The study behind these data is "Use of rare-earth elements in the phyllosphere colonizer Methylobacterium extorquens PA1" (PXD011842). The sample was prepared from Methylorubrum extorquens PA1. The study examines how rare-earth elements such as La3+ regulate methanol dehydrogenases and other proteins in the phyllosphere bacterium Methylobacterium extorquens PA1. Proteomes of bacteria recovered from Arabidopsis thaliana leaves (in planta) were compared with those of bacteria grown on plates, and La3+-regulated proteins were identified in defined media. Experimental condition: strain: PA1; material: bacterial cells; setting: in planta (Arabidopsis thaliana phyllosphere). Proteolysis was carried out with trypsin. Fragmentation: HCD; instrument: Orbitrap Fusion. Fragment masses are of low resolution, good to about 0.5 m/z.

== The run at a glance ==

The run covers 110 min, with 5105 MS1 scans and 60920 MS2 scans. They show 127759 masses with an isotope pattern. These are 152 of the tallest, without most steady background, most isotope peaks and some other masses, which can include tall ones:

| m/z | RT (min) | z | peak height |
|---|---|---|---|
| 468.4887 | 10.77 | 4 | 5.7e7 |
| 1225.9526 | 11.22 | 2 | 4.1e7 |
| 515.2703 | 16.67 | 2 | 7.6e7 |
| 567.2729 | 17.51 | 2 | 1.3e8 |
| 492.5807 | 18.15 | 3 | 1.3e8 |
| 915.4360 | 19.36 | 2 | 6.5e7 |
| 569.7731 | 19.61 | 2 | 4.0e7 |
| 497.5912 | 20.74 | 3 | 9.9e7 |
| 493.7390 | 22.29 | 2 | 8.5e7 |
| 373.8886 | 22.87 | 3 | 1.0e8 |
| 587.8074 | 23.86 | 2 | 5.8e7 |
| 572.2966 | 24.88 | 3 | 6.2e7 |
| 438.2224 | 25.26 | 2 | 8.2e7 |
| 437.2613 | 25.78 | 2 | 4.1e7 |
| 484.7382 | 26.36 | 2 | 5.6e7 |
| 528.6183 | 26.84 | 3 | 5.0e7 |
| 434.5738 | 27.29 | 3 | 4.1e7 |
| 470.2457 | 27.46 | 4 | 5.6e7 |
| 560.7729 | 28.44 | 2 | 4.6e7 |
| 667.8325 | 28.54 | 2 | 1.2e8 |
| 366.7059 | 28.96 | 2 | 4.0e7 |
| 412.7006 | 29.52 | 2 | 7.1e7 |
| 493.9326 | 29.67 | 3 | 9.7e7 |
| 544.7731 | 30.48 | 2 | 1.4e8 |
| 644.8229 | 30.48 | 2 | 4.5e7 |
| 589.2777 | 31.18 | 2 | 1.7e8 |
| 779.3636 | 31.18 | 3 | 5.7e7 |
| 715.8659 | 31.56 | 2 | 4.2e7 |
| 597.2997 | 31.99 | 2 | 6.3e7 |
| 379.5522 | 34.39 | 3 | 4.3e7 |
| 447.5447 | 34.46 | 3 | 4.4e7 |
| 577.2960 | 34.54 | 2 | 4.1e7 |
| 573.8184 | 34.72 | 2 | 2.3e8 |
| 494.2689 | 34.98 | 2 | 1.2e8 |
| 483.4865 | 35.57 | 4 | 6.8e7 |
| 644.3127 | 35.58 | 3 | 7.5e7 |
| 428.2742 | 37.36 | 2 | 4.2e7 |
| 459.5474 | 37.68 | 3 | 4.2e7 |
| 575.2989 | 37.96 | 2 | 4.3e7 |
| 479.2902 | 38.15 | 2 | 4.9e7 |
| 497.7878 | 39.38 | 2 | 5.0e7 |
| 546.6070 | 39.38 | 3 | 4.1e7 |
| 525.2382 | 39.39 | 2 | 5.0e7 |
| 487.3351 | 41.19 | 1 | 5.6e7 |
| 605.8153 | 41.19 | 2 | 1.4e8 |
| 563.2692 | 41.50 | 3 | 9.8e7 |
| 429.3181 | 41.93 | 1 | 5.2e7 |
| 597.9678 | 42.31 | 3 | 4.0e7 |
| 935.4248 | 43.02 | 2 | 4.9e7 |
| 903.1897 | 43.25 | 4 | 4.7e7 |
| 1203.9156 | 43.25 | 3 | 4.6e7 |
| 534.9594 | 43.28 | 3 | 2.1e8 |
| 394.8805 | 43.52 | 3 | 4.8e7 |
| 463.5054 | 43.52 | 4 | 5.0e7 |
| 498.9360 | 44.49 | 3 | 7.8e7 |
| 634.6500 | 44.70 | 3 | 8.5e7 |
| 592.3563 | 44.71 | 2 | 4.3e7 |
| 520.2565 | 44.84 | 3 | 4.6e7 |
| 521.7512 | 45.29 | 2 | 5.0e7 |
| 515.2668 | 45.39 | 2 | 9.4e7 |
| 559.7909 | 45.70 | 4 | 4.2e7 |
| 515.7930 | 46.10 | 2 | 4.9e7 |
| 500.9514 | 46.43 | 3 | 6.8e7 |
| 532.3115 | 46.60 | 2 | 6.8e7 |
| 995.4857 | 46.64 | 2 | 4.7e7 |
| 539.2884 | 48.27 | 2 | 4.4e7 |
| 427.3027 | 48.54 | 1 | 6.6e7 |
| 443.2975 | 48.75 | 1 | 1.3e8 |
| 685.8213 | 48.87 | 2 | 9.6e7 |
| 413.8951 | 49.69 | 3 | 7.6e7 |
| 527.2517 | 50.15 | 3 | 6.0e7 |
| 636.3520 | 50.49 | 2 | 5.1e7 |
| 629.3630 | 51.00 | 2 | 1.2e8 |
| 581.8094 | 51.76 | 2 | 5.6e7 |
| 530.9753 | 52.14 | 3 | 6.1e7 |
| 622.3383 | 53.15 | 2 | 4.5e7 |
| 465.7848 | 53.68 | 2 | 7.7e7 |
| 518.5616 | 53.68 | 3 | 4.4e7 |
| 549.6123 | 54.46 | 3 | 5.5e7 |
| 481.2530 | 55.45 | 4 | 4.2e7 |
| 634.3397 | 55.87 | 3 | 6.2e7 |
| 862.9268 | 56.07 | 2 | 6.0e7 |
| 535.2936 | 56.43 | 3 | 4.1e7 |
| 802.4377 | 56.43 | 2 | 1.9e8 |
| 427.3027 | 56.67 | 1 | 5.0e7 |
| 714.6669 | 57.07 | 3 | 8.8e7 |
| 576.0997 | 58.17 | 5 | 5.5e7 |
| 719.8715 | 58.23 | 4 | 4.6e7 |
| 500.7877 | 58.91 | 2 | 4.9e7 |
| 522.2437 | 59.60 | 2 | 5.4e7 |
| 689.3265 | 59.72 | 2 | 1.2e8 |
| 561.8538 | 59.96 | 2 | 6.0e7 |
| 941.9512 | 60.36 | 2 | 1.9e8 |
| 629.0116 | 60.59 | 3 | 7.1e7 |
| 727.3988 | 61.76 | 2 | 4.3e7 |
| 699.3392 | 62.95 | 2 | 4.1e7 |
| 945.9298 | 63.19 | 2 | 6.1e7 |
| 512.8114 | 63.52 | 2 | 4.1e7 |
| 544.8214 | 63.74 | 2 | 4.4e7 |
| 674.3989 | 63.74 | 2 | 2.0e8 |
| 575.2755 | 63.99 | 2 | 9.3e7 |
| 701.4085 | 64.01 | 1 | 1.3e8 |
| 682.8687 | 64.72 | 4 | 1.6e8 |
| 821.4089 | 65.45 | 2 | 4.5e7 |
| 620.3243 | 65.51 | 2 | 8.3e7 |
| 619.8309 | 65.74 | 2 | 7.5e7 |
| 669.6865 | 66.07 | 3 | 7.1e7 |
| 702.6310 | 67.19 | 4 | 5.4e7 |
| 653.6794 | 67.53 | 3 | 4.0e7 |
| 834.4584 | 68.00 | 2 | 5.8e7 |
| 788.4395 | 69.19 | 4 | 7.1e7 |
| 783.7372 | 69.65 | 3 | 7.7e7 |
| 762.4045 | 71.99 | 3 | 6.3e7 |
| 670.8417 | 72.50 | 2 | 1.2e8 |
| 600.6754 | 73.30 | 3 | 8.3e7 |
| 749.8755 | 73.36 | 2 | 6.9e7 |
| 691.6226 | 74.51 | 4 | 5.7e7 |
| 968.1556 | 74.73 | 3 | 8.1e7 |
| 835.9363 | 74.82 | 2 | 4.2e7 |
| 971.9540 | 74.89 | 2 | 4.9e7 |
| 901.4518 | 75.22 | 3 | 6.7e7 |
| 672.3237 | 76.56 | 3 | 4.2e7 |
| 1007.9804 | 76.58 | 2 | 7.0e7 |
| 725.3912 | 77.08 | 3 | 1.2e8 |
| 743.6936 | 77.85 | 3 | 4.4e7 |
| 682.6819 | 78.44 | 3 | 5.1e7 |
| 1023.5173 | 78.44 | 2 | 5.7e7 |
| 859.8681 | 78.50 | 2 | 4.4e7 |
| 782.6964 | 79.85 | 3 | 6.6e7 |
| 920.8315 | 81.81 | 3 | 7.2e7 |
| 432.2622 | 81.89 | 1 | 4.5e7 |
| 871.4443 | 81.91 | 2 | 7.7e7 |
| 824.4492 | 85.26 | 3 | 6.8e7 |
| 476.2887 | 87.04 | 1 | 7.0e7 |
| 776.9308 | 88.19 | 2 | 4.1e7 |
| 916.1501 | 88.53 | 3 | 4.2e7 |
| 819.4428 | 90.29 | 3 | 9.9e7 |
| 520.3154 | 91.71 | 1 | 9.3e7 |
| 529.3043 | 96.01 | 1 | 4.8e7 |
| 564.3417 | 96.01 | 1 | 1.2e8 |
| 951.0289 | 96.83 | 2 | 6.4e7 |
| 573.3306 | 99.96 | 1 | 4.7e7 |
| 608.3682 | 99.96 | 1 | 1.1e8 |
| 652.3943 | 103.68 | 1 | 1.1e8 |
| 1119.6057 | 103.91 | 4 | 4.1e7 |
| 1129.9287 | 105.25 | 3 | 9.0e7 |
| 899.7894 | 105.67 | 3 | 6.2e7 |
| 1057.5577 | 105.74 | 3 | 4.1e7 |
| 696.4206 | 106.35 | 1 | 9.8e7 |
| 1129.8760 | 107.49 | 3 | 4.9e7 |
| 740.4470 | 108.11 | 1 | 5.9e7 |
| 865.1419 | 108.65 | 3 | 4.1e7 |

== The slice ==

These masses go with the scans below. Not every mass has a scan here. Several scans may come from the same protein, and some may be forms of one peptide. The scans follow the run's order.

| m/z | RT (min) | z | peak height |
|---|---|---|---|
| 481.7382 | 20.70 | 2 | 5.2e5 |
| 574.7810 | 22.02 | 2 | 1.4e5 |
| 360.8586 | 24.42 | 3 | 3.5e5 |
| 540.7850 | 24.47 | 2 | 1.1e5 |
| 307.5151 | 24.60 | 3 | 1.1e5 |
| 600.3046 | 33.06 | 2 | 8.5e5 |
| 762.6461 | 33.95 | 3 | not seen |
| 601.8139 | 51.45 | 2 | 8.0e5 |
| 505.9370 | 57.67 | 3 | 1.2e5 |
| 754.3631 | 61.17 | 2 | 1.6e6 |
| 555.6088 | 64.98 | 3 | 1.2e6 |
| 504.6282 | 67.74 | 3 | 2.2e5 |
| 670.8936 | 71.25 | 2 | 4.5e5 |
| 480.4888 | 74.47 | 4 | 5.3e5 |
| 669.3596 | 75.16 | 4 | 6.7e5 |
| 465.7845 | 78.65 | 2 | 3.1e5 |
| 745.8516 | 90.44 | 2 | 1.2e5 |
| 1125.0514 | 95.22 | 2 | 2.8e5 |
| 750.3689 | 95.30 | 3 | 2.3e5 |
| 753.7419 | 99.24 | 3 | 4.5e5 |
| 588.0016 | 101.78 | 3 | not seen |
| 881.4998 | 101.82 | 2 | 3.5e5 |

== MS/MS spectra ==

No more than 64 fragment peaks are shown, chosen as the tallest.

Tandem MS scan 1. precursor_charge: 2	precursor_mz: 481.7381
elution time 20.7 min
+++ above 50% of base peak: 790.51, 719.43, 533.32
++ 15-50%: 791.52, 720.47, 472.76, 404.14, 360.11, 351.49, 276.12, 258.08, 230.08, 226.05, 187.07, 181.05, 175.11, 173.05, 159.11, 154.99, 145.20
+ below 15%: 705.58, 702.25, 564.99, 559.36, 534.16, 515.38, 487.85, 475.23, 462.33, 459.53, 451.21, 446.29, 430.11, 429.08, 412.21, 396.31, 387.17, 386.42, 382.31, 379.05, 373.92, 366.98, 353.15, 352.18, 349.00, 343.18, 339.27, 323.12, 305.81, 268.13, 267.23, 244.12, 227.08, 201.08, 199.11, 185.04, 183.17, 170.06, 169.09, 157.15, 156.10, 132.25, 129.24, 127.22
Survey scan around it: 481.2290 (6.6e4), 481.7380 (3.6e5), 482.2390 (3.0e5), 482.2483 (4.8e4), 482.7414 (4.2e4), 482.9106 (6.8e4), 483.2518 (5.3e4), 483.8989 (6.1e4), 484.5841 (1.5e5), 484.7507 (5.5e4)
Best match: ATAWEQTR, 0.99
From: Oxidoreductase alpha (Molybdopterin) subunit (Mchl_3184, B7KSZ2, Methylorubrum extorquens)
What each peak is:
* 533.32 = y4
* 719.43 = y5
* 790.51 = y6
* 154.99 = b2-H2O
* 145.20 = a2
* 404.14 = y3
* 159.11 = W immonium
* 226.05 = b3-H2O
* 173.05 = b2
* 720.47 = y5 isotope
* 258.08 = y2-H2O or y4-H2O++
* 472.76 = p-H2O++
* 360.11 = y5++
* 791.52 = y6 isotope
* 175.11 = y1
* 276.12 = y2
* 534.16 = y4 isotope
* 702.25 = y5-NH3
* 244.12 = b3
* 559.36 = b5
* 412.21 = b4-H2O

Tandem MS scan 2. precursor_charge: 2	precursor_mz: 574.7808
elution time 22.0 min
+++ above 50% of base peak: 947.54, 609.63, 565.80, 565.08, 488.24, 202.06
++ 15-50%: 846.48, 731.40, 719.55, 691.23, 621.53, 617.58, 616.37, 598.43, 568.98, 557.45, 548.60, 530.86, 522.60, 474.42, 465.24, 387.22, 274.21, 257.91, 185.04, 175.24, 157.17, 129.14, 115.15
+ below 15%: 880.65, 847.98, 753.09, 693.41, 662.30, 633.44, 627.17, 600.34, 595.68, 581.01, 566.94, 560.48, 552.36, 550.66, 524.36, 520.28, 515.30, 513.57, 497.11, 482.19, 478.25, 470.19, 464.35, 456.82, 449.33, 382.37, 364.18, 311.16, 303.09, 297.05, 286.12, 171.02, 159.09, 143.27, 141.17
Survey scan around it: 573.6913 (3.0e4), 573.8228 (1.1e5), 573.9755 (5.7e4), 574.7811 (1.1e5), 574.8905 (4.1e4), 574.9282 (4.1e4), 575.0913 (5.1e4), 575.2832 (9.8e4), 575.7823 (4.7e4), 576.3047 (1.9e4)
Best match: SNTDDQTLVR, 0.99
From: 2,3-bisphosphoglycerate-dependent phosphoglycerate mutase (gpmA, A0AAX3WIH6, Methylorubrum extorquens)
What each peak is:
* 488.24 = y4
* 565.80 = p-H2O++
* 947.54 = y8
* 202.06 = b2
* 731.40 = y6
* 846.48 = y7
* 175.24 = y1
* 616.37 = y5
* 387.22 = y3
* 157.17 = y1-H2O
* 274.21 = y2
* 185.04 = b2-NH3
* 474.42 = y8++
* 286.12 = b3-NH3
* 303.09 = b3

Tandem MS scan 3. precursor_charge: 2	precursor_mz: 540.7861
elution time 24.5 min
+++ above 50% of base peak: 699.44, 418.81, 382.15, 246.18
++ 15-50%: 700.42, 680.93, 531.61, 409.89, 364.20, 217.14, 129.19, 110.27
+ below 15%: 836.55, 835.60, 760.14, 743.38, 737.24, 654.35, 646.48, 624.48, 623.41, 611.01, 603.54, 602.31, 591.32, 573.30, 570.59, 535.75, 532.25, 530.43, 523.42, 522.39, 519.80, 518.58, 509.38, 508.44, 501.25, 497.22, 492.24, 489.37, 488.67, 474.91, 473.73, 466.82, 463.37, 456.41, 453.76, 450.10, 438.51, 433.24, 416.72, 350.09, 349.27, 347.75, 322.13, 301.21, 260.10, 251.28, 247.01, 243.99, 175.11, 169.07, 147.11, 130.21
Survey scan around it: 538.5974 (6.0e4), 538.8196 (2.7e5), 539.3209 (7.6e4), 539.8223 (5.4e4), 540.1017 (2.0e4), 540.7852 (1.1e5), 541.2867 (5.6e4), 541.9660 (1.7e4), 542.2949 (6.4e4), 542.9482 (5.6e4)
Best match: MLHPLQDAR, 0.99
From: Oxidoreductase alpha (Molybdopterin) subunit (Mchl_3184, B7KSZ2, Methylorubrum extorquens)
What each peak is:
* 699.44 = y6
* 382.15 = b3
* 246.18 = y2
* 418.81 = y7++
* 700.42 = y6 isotope
* 364.20 = b3-H2O
* 217.14 = a2
* 836.55 = y7
* 602.31 = y5
* 175.11 = y1
* 489.37 = y4

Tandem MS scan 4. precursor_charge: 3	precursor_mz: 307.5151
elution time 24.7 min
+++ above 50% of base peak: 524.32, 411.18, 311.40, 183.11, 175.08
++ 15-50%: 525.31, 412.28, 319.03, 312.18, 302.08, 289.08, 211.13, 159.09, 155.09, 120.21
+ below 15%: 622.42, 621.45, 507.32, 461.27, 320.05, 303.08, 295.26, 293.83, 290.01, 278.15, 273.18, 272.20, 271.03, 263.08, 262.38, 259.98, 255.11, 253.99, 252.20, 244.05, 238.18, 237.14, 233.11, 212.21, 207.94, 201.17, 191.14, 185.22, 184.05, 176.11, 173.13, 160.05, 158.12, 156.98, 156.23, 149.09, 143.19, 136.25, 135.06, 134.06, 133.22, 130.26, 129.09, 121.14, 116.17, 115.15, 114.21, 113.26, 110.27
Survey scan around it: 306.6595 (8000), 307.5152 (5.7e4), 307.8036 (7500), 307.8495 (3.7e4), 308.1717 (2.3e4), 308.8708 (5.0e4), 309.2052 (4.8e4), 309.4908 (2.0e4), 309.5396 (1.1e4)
Best match: EAVPLVHR, 0.99
From: Lipolytic protein g-d-s-l family (BK022_18645, A0A1S1P6G7, Methylorubrum extorquens)
What each peak is:
* 411.18 = y3
* 175.08 = y1
* 183.11 = b2-H2O
* 524.32 = y4
* 311.40 = y5++
* 412.28 = y3 isotope
* 525.31 = y4 isotope
* 621.45 = y5
* 207.94 = y5+++
* 158.12 = y1-NH3
* 272.20 = a3
* 201.17 = b2
* 173.13 = a2

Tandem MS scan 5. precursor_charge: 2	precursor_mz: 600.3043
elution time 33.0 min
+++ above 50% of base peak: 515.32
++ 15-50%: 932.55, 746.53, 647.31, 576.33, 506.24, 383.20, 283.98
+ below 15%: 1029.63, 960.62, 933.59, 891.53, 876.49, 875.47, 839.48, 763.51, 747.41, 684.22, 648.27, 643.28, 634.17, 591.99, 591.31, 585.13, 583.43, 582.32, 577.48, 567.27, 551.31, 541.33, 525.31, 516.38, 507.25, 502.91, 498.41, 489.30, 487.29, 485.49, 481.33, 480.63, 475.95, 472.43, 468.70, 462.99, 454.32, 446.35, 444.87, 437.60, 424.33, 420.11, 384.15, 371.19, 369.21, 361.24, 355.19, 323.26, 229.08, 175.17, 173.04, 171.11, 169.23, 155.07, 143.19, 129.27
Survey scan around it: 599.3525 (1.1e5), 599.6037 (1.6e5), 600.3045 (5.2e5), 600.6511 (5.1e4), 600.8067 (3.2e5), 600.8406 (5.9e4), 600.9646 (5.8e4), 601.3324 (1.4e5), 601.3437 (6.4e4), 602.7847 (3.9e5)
Best match: GLPGEVASGAGER, 0.99
From: Lipolytic protein g-d-s-l family (BK022_18645, A0A1S1P6G7, Methylorubrum extorquens)
What each peak is:
* 515.32 = y11++
* 647.31 = y7
* 576.33 = y6
* 746.53 = y8
* 932.55 = y10
* 506.24 = y11-H2O++
* 454.32 = b5
* 839.48 = b10
* 933.59 = y10 isotope
* 489.30 = y5
* 648.27 = y7 isotope
* 143.19 = a2
* 1029.63 = y11
* 577.48 = y6 isotope
* 747.41 = y8 isotope
* 875.47 = y9
* 361.24 = y3
* 175.17 = y1
* 876.49 = y9 isotope
* 171.11 = b2

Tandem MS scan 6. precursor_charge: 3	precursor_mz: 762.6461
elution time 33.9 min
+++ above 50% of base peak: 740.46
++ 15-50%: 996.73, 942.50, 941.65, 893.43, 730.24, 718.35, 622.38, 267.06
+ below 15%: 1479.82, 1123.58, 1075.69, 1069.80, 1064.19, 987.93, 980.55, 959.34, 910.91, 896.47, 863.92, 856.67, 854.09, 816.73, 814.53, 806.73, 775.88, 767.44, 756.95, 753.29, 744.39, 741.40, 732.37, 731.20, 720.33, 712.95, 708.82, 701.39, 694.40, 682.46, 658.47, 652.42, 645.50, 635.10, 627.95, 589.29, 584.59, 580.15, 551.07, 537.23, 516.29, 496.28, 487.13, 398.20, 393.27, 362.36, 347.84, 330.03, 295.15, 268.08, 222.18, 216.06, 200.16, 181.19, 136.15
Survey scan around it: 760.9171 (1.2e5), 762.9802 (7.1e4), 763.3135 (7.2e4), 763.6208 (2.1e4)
Best match: MYGNNNLPDSSNMC(cam)HESTSK, 0.90
From: Oxidoreductase alpha (Molybdopterin) subunit (Mchl_3184, B7KSZ2, Methylorubrum extorquens)
What each peak is:
* 740.46 = y13++
* 267.06 = a2
* 996.73 = y18++
* 694.40 = b6
* 295.15 = b2
* 1479.82 = y13
* 551.07 = y5
* 580.15 = b5
* 216.06 = y2-H2O
* 756.95 = p-H2O+++
* 136.15 = Y immonium
* 854.09 = y15++
* 910.91 = y16++

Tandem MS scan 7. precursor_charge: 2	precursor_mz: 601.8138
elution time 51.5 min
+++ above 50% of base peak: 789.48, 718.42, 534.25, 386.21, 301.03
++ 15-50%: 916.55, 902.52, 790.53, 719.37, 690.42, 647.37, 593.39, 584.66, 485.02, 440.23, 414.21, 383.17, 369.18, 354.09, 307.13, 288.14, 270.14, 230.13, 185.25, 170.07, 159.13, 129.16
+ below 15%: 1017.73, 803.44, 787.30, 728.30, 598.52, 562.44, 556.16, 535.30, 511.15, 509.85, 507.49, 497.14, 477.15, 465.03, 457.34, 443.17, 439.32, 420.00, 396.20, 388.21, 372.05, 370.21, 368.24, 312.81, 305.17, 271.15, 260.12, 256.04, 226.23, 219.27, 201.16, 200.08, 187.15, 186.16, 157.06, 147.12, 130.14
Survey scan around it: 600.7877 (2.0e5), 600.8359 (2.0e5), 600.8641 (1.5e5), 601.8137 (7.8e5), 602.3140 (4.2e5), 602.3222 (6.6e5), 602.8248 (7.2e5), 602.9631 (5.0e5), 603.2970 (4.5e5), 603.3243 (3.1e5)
Best match: AGGDIAALGGIC(cam)K, 0.99
From: Oxidoreductase alpha (Molybdopterin) subunit (Mchl_3184, B7KSZ2, Methylorubrum extorquens)
What each peak is:
* 718.42 = y7
* 789.48 = y8
* 301.03 = b4
* 534.25 = y5
* 386.21 = a5
* 307.13 = y2
* 790.53 = y8 isotope
* 902.52 = y9
* 647.37 = y6
* 414.21 = b5
* 129.16 = b2 or y1-H2O
* 719.37 = y7 isotope
* 147.12 = y1
* 477.15 = y4
* 535.30 = y5 isotope
* 396.20 = b5-H2O

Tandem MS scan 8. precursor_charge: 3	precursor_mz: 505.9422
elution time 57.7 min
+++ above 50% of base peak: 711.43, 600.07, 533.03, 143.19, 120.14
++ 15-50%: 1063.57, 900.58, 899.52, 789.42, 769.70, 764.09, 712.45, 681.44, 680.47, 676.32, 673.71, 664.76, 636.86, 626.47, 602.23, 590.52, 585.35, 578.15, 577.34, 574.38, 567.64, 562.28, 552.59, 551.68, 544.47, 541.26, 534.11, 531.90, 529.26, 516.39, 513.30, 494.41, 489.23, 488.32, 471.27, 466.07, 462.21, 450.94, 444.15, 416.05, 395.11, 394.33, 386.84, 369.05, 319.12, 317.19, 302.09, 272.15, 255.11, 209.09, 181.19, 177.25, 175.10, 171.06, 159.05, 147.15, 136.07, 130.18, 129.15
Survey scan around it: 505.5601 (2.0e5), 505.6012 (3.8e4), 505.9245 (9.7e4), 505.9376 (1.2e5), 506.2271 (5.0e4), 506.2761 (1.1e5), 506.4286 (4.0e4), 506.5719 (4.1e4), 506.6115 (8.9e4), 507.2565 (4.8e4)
Best match: AVIGIYGMGLTQHR, 0.75
From: Oxidoreductase alpha (Molybdopterin) subunit (Mchl_3184, B7KSZ2, Methylorubrum extorquens), if the peptide is right
What each peak is:
* 143.19 = a2
* 711.43 = y6
* 531.90 = y9++
* 171.06 = b2
* 899.52 = y8
* 136.07 = Y immonium
* 541.26 = y4
* 175.10 = y1
* 488.32 = b10++
* 394.33 = b8-H2O++

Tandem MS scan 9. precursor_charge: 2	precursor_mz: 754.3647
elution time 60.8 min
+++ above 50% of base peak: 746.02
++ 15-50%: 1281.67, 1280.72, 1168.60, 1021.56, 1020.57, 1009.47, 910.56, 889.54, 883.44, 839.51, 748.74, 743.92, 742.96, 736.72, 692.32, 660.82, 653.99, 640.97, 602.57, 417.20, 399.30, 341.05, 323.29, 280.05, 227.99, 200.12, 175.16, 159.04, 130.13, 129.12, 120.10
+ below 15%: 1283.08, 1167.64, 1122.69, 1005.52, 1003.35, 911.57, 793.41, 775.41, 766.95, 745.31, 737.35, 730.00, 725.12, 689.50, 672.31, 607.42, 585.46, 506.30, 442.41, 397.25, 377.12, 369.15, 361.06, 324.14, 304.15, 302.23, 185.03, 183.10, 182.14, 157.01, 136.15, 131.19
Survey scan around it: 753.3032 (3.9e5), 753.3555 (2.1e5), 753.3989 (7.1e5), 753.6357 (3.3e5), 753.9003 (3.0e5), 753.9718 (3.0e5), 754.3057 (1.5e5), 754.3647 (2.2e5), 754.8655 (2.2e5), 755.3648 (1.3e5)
Best match: QVLFMNENDIER, 0.99
From: Oxidoreductase alpha (Molybdopterin) subunit (Mchl_3184, B7KSZ2, Methylorubrum extorquens)
What each peak is:
* 200.12 = a2
* 175.16 = y1
* 120.10 = F immonium
* 889.54 = y7
* 227.99 = b2
* 341.05 = b3
* 640.97 = y10++
* 323.29 = b3-H2O
* 417.20 = y3
* 1280.72 = y10
* 1020.57 = y8
* 157.01 = y1-H2O
* 745.31 = p-H2O++
* 1167.64 = y9
* 304.15 = y2
* 775.41 = y6
* 1003.35 = y8-NH3

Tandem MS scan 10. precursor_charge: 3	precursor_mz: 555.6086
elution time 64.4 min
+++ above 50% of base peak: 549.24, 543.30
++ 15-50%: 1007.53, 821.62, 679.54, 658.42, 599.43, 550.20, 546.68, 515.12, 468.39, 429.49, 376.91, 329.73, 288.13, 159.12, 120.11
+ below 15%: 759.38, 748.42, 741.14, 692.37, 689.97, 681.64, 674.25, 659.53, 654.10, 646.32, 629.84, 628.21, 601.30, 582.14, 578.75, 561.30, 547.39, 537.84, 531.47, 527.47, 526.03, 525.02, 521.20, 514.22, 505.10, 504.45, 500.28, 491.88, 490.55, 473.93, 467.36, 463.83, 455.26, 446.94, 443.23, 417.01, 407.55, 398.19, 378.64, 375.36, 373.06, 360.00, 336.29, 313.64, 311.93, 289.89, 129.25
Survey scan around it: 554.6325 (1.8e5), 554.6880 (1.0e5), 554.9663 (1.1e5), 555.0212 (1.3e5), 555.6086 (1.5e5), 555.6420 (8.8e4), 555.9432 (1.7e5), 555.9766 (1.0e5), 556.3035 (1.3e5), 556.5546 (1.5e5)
Best match: FC(cam)DRLEWPALETK, 0.99
From: Oxidoreductase alpha (Molybdopterin) subunit (Mchl_3184, B7KSZ2, Methylorubrum extorquens)
What each peak is:
* 543.30 = y5-H2O or y9++
* 658.42 = y6
* 120.11 = F immonium
* 159.12 = W immonium
* 1007.53 = b7
* 821.62 = b6
* 679.54 = y11++
* 329.73 = y6++
* 490.55 = y4
* 129.25 = y1-H2O
* 561.30 = y5 or b4-H2O
* 659.53 = y6 isotope
* 759.38 = y12++
* 692.37 = b5
* 504.45 = b7++

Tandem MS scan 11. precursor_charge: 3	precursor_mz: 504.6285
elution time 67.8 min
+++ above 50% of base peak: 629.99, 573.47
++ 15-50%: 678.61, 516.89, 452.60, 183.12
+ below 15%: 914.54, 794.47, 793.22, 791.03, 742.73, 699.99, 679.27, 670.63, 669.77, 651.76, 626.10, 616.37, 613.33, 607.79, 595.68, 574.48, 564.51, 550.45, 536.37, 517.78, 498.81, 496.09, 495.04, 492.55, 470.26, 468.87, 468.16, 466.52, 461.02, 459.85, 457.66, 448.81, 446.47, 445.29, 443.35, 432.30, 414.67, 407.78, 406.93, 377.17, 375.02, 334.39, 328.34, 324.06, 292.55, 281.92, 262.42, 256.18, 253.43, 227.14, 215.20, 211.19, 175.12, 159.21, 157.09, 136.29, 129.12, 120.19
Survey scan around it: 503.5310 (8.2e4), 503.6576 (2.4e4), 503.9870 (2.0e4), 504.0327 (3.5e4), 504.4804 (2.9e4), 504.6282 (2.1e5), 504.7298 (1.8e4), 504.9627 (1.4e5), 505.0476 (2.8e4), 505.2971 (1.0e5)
Best match: GVPIITFNPLRER, 0.99
From: Oxidoreductase alpha (Molybdopterin) subunit (Mchl_3184, B7KSZ2, Methylorubrum extorquens)
What each peak is:
* 573.47 = y4 or y9++
* 629.99 = y10++
* 678.61 = y11++
* 516.89 = y8++
* 452.60 = y11+++
* 129.12 = a2
* 498.81 = p-H2O+++
* 175.12 = y1
* 120.19 = F immonium

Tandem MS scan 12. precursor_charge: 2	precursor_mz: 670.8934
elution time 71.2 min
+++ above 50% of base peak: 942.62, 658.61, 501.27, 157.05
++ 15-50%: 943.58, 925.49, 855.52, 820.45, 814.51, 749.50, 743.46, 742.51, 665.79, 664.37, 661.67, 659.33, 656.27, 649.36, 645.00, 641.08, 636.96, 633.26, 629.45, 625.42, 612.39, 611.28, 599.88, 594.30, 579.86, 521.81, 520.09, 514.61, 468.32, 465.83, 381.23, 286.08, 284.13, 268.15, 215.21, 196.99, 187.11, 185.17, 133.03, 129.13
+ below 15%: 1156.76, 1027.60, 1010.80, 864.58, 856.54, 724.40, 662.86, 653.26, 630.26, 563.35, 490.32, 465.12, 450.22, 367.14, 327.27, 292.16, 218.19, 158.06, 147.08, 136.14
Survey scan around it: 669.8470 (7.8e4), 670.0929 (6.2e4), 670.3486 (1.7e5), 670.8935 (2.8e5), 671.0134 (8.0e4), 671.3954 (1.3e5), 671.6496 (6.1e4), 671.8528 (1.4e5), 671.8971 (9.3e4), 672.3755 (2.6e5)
Best match: AITLSLLQPDAAK, 0.99
From: Lipolytic protein g-d-s-l family (BK022_18645, A0A1S1P6G7, Methylorubrum extorquens)
What each peak is:
* 501.27 = y5
* 942.62 = y9
* 157.05 = a2
* 742.51 = y7
* 268.15 = b3-H2O
* 286.08 = b3
* 185.17 = b2
* 743.46 = y7 isotope
* 943.58 = y9 isotope
* 855.52 = y8
* 129.13 = y1-H2O
* 468.32 = b5-H2O
* 629.45 = y6
* 381.23 = b4-H2O
* 925.49 = y9-NH3
* 724.40 = y7-H2O
* 856.54 = y8 isotope
* 1156.76 = y11
* 147.08 = y1
* 218.19 = y2

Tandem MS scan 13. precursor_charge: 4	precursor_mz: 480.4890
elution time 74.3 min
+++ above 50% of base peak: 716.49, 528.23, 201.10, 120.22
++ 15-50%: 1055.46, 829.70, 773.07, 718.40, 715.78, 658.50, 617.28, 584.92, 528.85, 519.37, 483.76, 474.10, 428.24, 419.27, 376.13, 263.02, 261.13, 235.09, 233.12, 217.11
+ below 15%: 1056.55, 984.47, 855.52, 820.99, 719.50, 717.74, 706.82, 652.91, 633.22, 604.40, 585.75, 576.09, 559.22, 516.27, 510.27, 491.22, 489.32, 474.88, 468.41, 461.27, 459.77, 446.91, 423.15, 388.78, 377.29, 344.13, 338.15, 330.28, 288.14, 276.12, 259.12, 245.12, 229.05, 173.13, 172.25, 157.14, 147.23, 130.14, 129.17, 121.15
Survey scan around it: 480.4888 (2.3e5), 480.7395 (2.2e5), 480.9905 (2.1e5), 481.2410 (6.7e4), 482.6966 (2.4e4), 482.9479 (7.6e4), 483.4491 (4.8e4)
Best match: IFDIDFIAEHTHGFEK, 0.99
From: Oxidoreductase alpha (Molybdopterin) subunit (Mchl_3184, B7KSZ2, Methylorubrum extorquens)
What each peak is:
* 120.22 = F immonium
* 528.23 = y9++
* 233.12 = a2
* 428.24 = y7++
* 376.13 = b3
* 519.37 = y9-H2O++
* 584.92 = y10++
* 483.76 = y8-H2O++
* 718.40 = y6
* 715.78 = y12++
* 829.70 = y14++
* 261.13 = b2
* 617.28 = y5
* 658.50 = y11++
* 1055.46 = y9
* 855.52 = y7
* 1056.55 = y9 isotope
* 147.23 = y1
* 604.40 = b5
* 468.41 = b8++
* 706.82 = y12-H2O++
* 820.99 = y14-H2O++
* 984.47 = y8
* 377.29 = b3 isotope
* 276.12 = y2
* 245.12 = b4++
* 461.27 = a4
* 259.12 = y2-NH3
* 719.50 = y6 isotope
* 423.15 = y3
* 489.32 = b4

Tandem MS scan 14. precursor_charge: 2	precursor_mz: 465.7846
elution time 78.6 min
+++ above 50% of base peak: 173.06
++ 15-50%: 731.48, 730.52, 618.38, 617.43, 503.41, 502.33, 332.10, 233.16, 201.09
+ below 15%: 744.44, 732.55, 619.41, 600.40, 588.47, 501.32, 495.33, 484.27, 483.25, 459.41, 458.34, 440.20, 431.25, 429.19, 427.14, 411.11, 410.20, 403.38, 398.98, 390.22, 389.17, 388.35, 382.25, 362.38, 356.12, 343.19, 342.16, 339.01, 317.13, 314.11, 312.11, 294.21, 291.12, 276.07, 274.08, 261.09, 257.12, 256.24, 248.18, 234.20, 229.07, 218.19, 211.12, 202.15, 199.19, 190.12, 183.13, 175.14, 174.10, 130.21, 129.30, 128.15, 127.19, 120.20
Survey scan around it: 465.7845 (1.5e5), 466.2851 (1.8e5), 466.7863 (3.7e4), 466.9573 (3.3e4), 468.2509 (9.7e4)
Best match: SLIDILTR, 0.99
From: Oxidoreductase alpha (Molybdopterin) subunit (Mchl_3184, B7KSZ2, Methylorubrum extorquens)
What each peak is:
* 173.06 = a2
* 617.43 = y5
* 201.09 = b2
* 502.33 = y4
* 730.52 = y6
* 389.17 = y3
* 484.27 = y4-H2O
* 429.19 = b4
* 183.13 = b2-H2O
* 314.11 = b3
* 276.07 = y2

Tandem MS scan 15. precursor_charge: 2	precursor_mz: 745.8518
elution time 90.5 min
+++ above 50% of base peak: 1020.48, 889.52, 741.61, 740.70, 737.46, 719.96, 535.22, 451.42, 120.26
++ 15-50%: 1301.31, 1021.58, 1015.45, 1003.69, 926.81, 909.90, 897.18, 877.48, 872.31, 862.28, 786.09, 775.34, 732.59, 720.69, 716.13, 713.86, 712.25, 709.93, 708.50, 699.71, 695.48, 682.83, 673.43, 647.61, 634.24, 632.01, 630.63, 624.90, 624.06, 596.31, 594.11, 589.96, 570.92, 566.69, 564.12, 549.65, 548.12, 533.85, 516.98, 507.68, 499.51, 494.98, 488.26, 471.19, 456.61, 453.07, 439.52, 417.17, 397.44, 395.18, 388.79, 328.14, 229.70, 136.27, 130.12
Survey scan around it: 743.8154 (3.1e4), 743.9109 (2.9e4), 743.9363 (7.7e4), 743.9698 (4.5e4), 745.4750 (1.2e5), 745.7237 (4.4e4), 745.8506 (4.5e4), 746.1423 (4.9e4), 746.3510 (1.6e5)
Compared with scan 9, this peptide measures about 17.03 Da lighter. The peaks in common include scan 9's y3, y6, y7 and y8.
Best match: (pyro)-QVLFMNENDIER, 0.90
From: Oxidoreductase alpha (Molybdopterin) subunit (Mchl_3184, B7KSZ2, Methylorubrum extorquens)
What each peak is:
* 1020.48 = y8
* 120.26 = F immonium
* 889.52 = y7
* 716.13 = b6
* 417.17 = y3
* 471.19 = b4
* 775.34 = y6
* 453.07 = b4-H2O
* 1021.58 = y8 isotope

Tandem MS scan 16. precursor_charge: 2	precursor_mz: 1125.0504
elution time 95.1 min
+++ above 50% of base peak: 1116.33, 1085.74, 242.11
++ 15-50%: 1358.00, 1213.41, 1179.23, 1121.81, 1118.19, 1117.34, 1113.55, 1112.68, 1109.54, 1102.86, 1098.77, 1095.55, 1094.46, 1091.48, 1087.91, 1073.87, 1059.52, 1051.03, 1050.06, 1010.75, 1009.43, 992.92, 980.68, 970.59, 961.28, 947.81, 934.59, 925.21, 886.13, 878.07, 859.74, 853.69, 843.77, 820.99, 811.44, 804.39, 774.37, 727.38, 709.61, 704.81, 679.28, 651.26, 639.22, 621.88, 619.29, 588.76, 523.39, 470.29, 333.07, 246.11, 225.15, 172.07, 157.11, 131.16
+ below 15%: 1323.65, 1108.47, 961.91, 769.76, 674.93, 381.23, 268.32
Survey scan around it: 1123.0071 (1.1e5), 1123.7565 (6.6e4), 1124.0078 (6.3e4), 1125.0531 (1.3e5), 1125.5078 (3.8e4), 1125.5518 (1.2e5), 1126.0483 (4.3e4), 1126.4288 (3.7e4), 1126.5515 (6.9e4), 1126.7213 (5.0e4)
Best match: LQLADGETVDVVTEAADEFAR, 0.90
From: Oxidoreductase alpha (Molybdopterin) subunit (Mchl_3184, B7KSZ2, Methylorubrum extorquens)
What each peak is:
* 1116.33 = p-H2O++
* 242.11 = b2
* 1009.43 = y9
* 727.38 = b7
* 225.15 = b2-NH3
* 157.11 = y1-H2O
* 619.29 = y5-H2O
* 811.44 = b8-NH3
* 1091.48 = y10-NH3
* 523.39 = b5-H2O
* 246.11 = y2
* 1108.47 = y10
* 1323.65 = b13-H2O

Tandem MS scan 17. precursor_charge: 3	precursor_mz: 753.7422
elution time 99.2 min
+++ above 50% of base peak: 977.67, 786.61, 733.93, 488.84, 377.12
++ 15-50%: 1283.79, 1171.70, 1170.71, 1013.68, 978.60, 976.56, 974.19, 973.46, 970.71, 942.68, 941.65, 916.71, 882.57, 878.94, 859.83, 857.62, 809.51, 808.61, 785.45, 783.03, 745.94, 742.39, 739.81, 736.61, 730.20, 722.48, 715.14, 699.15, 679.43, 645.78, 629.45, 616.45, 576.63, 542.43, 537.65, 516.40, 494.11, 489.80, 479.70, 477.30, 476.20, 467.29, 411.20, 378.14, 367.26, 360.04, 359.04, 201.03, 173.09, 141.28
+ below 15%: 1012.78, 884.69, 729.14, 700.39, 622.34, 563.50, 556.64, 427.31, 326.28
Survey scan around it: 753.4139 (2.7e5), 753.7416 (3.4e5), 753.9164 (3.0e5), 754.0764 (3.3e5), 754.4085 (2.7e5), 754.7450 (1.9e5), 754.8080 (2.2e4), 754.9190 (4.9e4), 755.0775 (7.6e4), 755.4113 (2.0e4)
Best match: SLIDILTREEIPASGAAMLMK, 0.90
From: Oxidoreductase alpha (Molybdopterin) subunit (Mchl_3184, B7KSZ2, Methylorubrum extorquens)
What each peak is:
* 488.84 = y10++
* 976.56 = y10
* 201.03 = b2
* 173.09 = a2
* 1170.71 = b10
* 542.43 = b5
* 859.83 = y16++
* 808.61 = y8
* 1283.79 = b11
* 411.20 = b4-H2O
* 973.46 = y18++

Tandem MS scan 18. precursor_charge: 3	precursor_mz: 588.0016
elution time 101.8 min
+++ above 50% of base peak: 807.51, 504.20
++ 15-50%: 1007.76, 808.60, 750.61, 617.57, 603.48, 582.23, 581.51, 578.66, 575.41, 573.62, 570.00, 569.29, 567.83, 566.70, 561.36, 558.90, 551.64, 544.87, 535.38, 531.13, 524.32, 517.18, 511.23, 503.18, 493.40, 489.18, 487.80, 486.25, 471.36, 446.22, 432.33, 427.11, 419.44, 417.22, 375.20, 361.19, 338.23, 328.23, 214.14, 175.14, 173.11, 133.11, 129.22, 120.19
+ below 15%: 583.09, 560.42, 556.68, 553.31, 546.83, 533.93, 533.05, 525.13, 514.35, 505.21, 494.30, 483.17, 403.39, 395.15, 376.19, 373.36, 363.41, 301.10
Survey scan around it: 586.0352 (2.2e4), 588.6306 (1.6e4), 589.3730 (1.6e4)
Best match: QILGVPFTVGFVEISR, 0.99
From: Uncharacterized protein (BK022_13130, A0A1S1P6T1, Methylorubrum extorquens)
What each peak is:
* 807.51 = y7
* 504.20 = y4 or y9++
* 603.48 = y5
* 511.23 = b5
* 120.19 = F immonium
* 750.61 = y6
* 493.40 = b5-H2O
* 175.14 = y1
* 1007.76 = y9
* 582.23 = p-H2O+++
* 375.20 = y3
* 808.60 = y7 isotope
* 214.14 = a2
* 338.23 = b3-NH3

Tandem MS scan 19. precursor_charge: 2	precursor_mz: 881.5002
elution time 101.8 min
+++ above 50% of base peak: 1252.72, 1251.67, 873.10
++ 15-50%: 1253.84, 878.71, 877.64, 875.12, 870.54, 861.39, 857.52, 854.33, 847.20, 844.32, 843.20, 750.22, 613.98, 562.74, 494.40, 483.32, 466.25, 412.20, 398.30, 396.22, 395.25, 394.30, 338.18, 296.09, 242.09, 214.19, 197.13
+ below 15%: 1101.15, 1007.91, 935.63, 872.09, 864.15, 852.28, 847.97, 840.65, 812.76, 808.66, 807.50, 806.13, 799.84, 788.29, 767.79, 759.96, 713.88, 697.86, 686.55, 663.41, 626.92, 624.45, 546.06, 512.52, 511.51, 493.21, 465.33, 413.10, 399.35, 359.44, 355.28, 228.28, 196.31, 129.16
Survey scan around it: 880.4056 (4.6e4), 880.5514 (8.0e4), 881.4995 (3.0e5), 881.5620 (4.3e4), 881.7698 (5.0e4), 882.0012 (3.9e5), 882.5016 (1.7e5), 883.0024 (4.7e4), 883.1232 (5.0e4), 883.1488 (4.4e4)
The same neutral mass as scan 18, in a different charge state and at about the same time. Recurring here: scan 18's b5, y6 and y7.
Best match: QILGVPFTVGFVEISR, 0.90
From: Uncharacterized protein (BK022_13130, A0A1S1P6T1, Methylorubrum extorquens)
What each peak is:
* 1251.67 = y11
* 214.19 = a2
* 242.09 = b2
* 395.25 = b4-NH3
* 483.32 = a5
* 494.40 = b5-NH3
* 394.30 = b4-H2O
* 412.20 = b4
* 338.18 = b3-NH3
* 750.22 = y6
* 807.50 = y7
* 493.21 = b5-H2O
* 355.28 = b3
* 511.51 = b5

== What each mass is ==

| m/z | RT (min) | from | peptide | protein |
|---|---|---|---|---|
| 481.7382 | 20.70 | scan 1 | ATAWEQTR | Oxidoreductase alpha (Molybdopterin) subunit (B7KSZ2) |
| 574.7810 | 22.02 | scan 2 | SNTDDQTLVR | gpmA |
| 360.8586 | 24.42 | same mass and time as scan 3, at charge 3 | MLHPLQDAR | Oxidoreductase alpha (Molybdopterin) subunit (B7KSZ2) |
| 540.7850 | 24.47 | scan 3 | MLHPLQDAR | Oxidoreductase alpha (Molybdopterin) subunit (B7KSZ2) |
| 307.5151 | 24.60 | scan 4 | EAVPLVHR | Lipolytic protein g-d-s-l family (A0A1S1P6G7) |
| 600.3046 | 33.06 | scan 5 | GLPGEVASGAGER | Lipolytic protein g-d-s-l family (A0A1S1P6G7) |
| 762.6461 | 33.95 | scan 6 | MYGNNNLPDSSNMC(cam)HESTSK | Oxidoreductase alpha (Molybdopterin) subunit (B7KSZ2) |
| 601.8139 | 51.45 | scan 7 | AGGDIAALGGIC(cam)K | Oxidoreductase alpha (Molybdopterin) subunit (B7KSZ2) |
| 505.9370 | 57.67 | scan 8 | AVIGIYGMGLTQHR (uncertain) | Oxidoreductase alpha (Molybdopterin) subunit (B7KSZ2), if the peptide is right |
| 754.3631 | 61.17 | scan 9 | QVLFMNENDIER | Oxidoreductase alpha (Molybdopterin) subunit (B7KSZ2) |
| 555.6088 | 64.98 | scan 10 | FC(cam)DRLEWPALETK | Oxidoreductase alpha (Molybdopterin) subunit (B7KSZ2) |
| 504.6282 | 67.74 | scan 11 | GVPIITFNPLRER | Oxidoreductase alpha (Molybdopterin) subunit (B7KSZ2) |
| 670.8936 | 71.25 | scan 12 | AITLSLLQPDAAK | Lipolytic protein g-d-s-l family (A0A1S1P6G7) |
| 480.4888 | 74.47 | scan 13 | IFDIDFIAEHTHGFEK | Oxidoreductase alpha (Molybdopterin) subunit (B7KSZ2) |
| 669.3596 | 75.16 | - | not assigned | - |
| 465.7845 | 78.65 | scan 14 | SLIDILTR | Oxidoreductase alpha (Molybdopterin) subunit (B7KSZ2) |
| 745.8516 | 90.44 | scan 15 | (pyro)-QVLFMNENDIER | Oxidoreductase alpha (Molybdopterin) subunit (B7KSZ2) |
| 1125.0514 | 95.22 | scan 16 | LQLADGETVDVVTEAADEFAR | Oxidoreductase alpha (Molybdopterin) subunit (B7KSZ2) |
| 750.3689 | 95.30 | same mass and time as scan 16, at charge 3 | LQLADGETVDVVTEAADEFAR | Oxidoreductase alpha (Molybdopterin) subunit (B7KSZ2) |
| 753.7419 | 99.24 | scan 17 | SLIDILTREEIPASGAAMLMK | Oxidoreductase alpha (Molybdopterin) subunit (B7KSZ2) |
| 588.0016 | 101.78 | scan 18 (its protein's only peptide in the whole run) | QILGVPFTVGFVEISR | Uncharacterized protein (A0A1S1P6T1) (rests on one peptide) |
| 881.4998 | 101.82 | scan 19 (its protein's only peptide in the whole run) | QILGVPFTVGFVEISR | Uncharacterized protein (A0A1S1P6T1) (rests on one peptide) |

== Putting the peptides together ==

- Scans 1, 3, 6, 7, 9, 10, 11, 13, 14, 15, 16 and 17: 11 peptides of Oxidoreductase alpha (Molybdopterin) subunit (Mchl_3184, B7KSZ2, Methylorubrum extorquens). These scans cover residues 21-41, 73-80, 172-191, 229-237, 240-252, 283-295, 312-327, 331-343 and 680-712 of its 771 residues. Scan 8 may belong here too.
- Scans 4, 5 and 12: 3 peptides of Lipolytic protein g-d-s-l family (BK022_18645, A0A1S1P6G7, Methylorubrum extorquens). These scans cover residues 128-140, 220-227 and 266-278 of its 327 residues.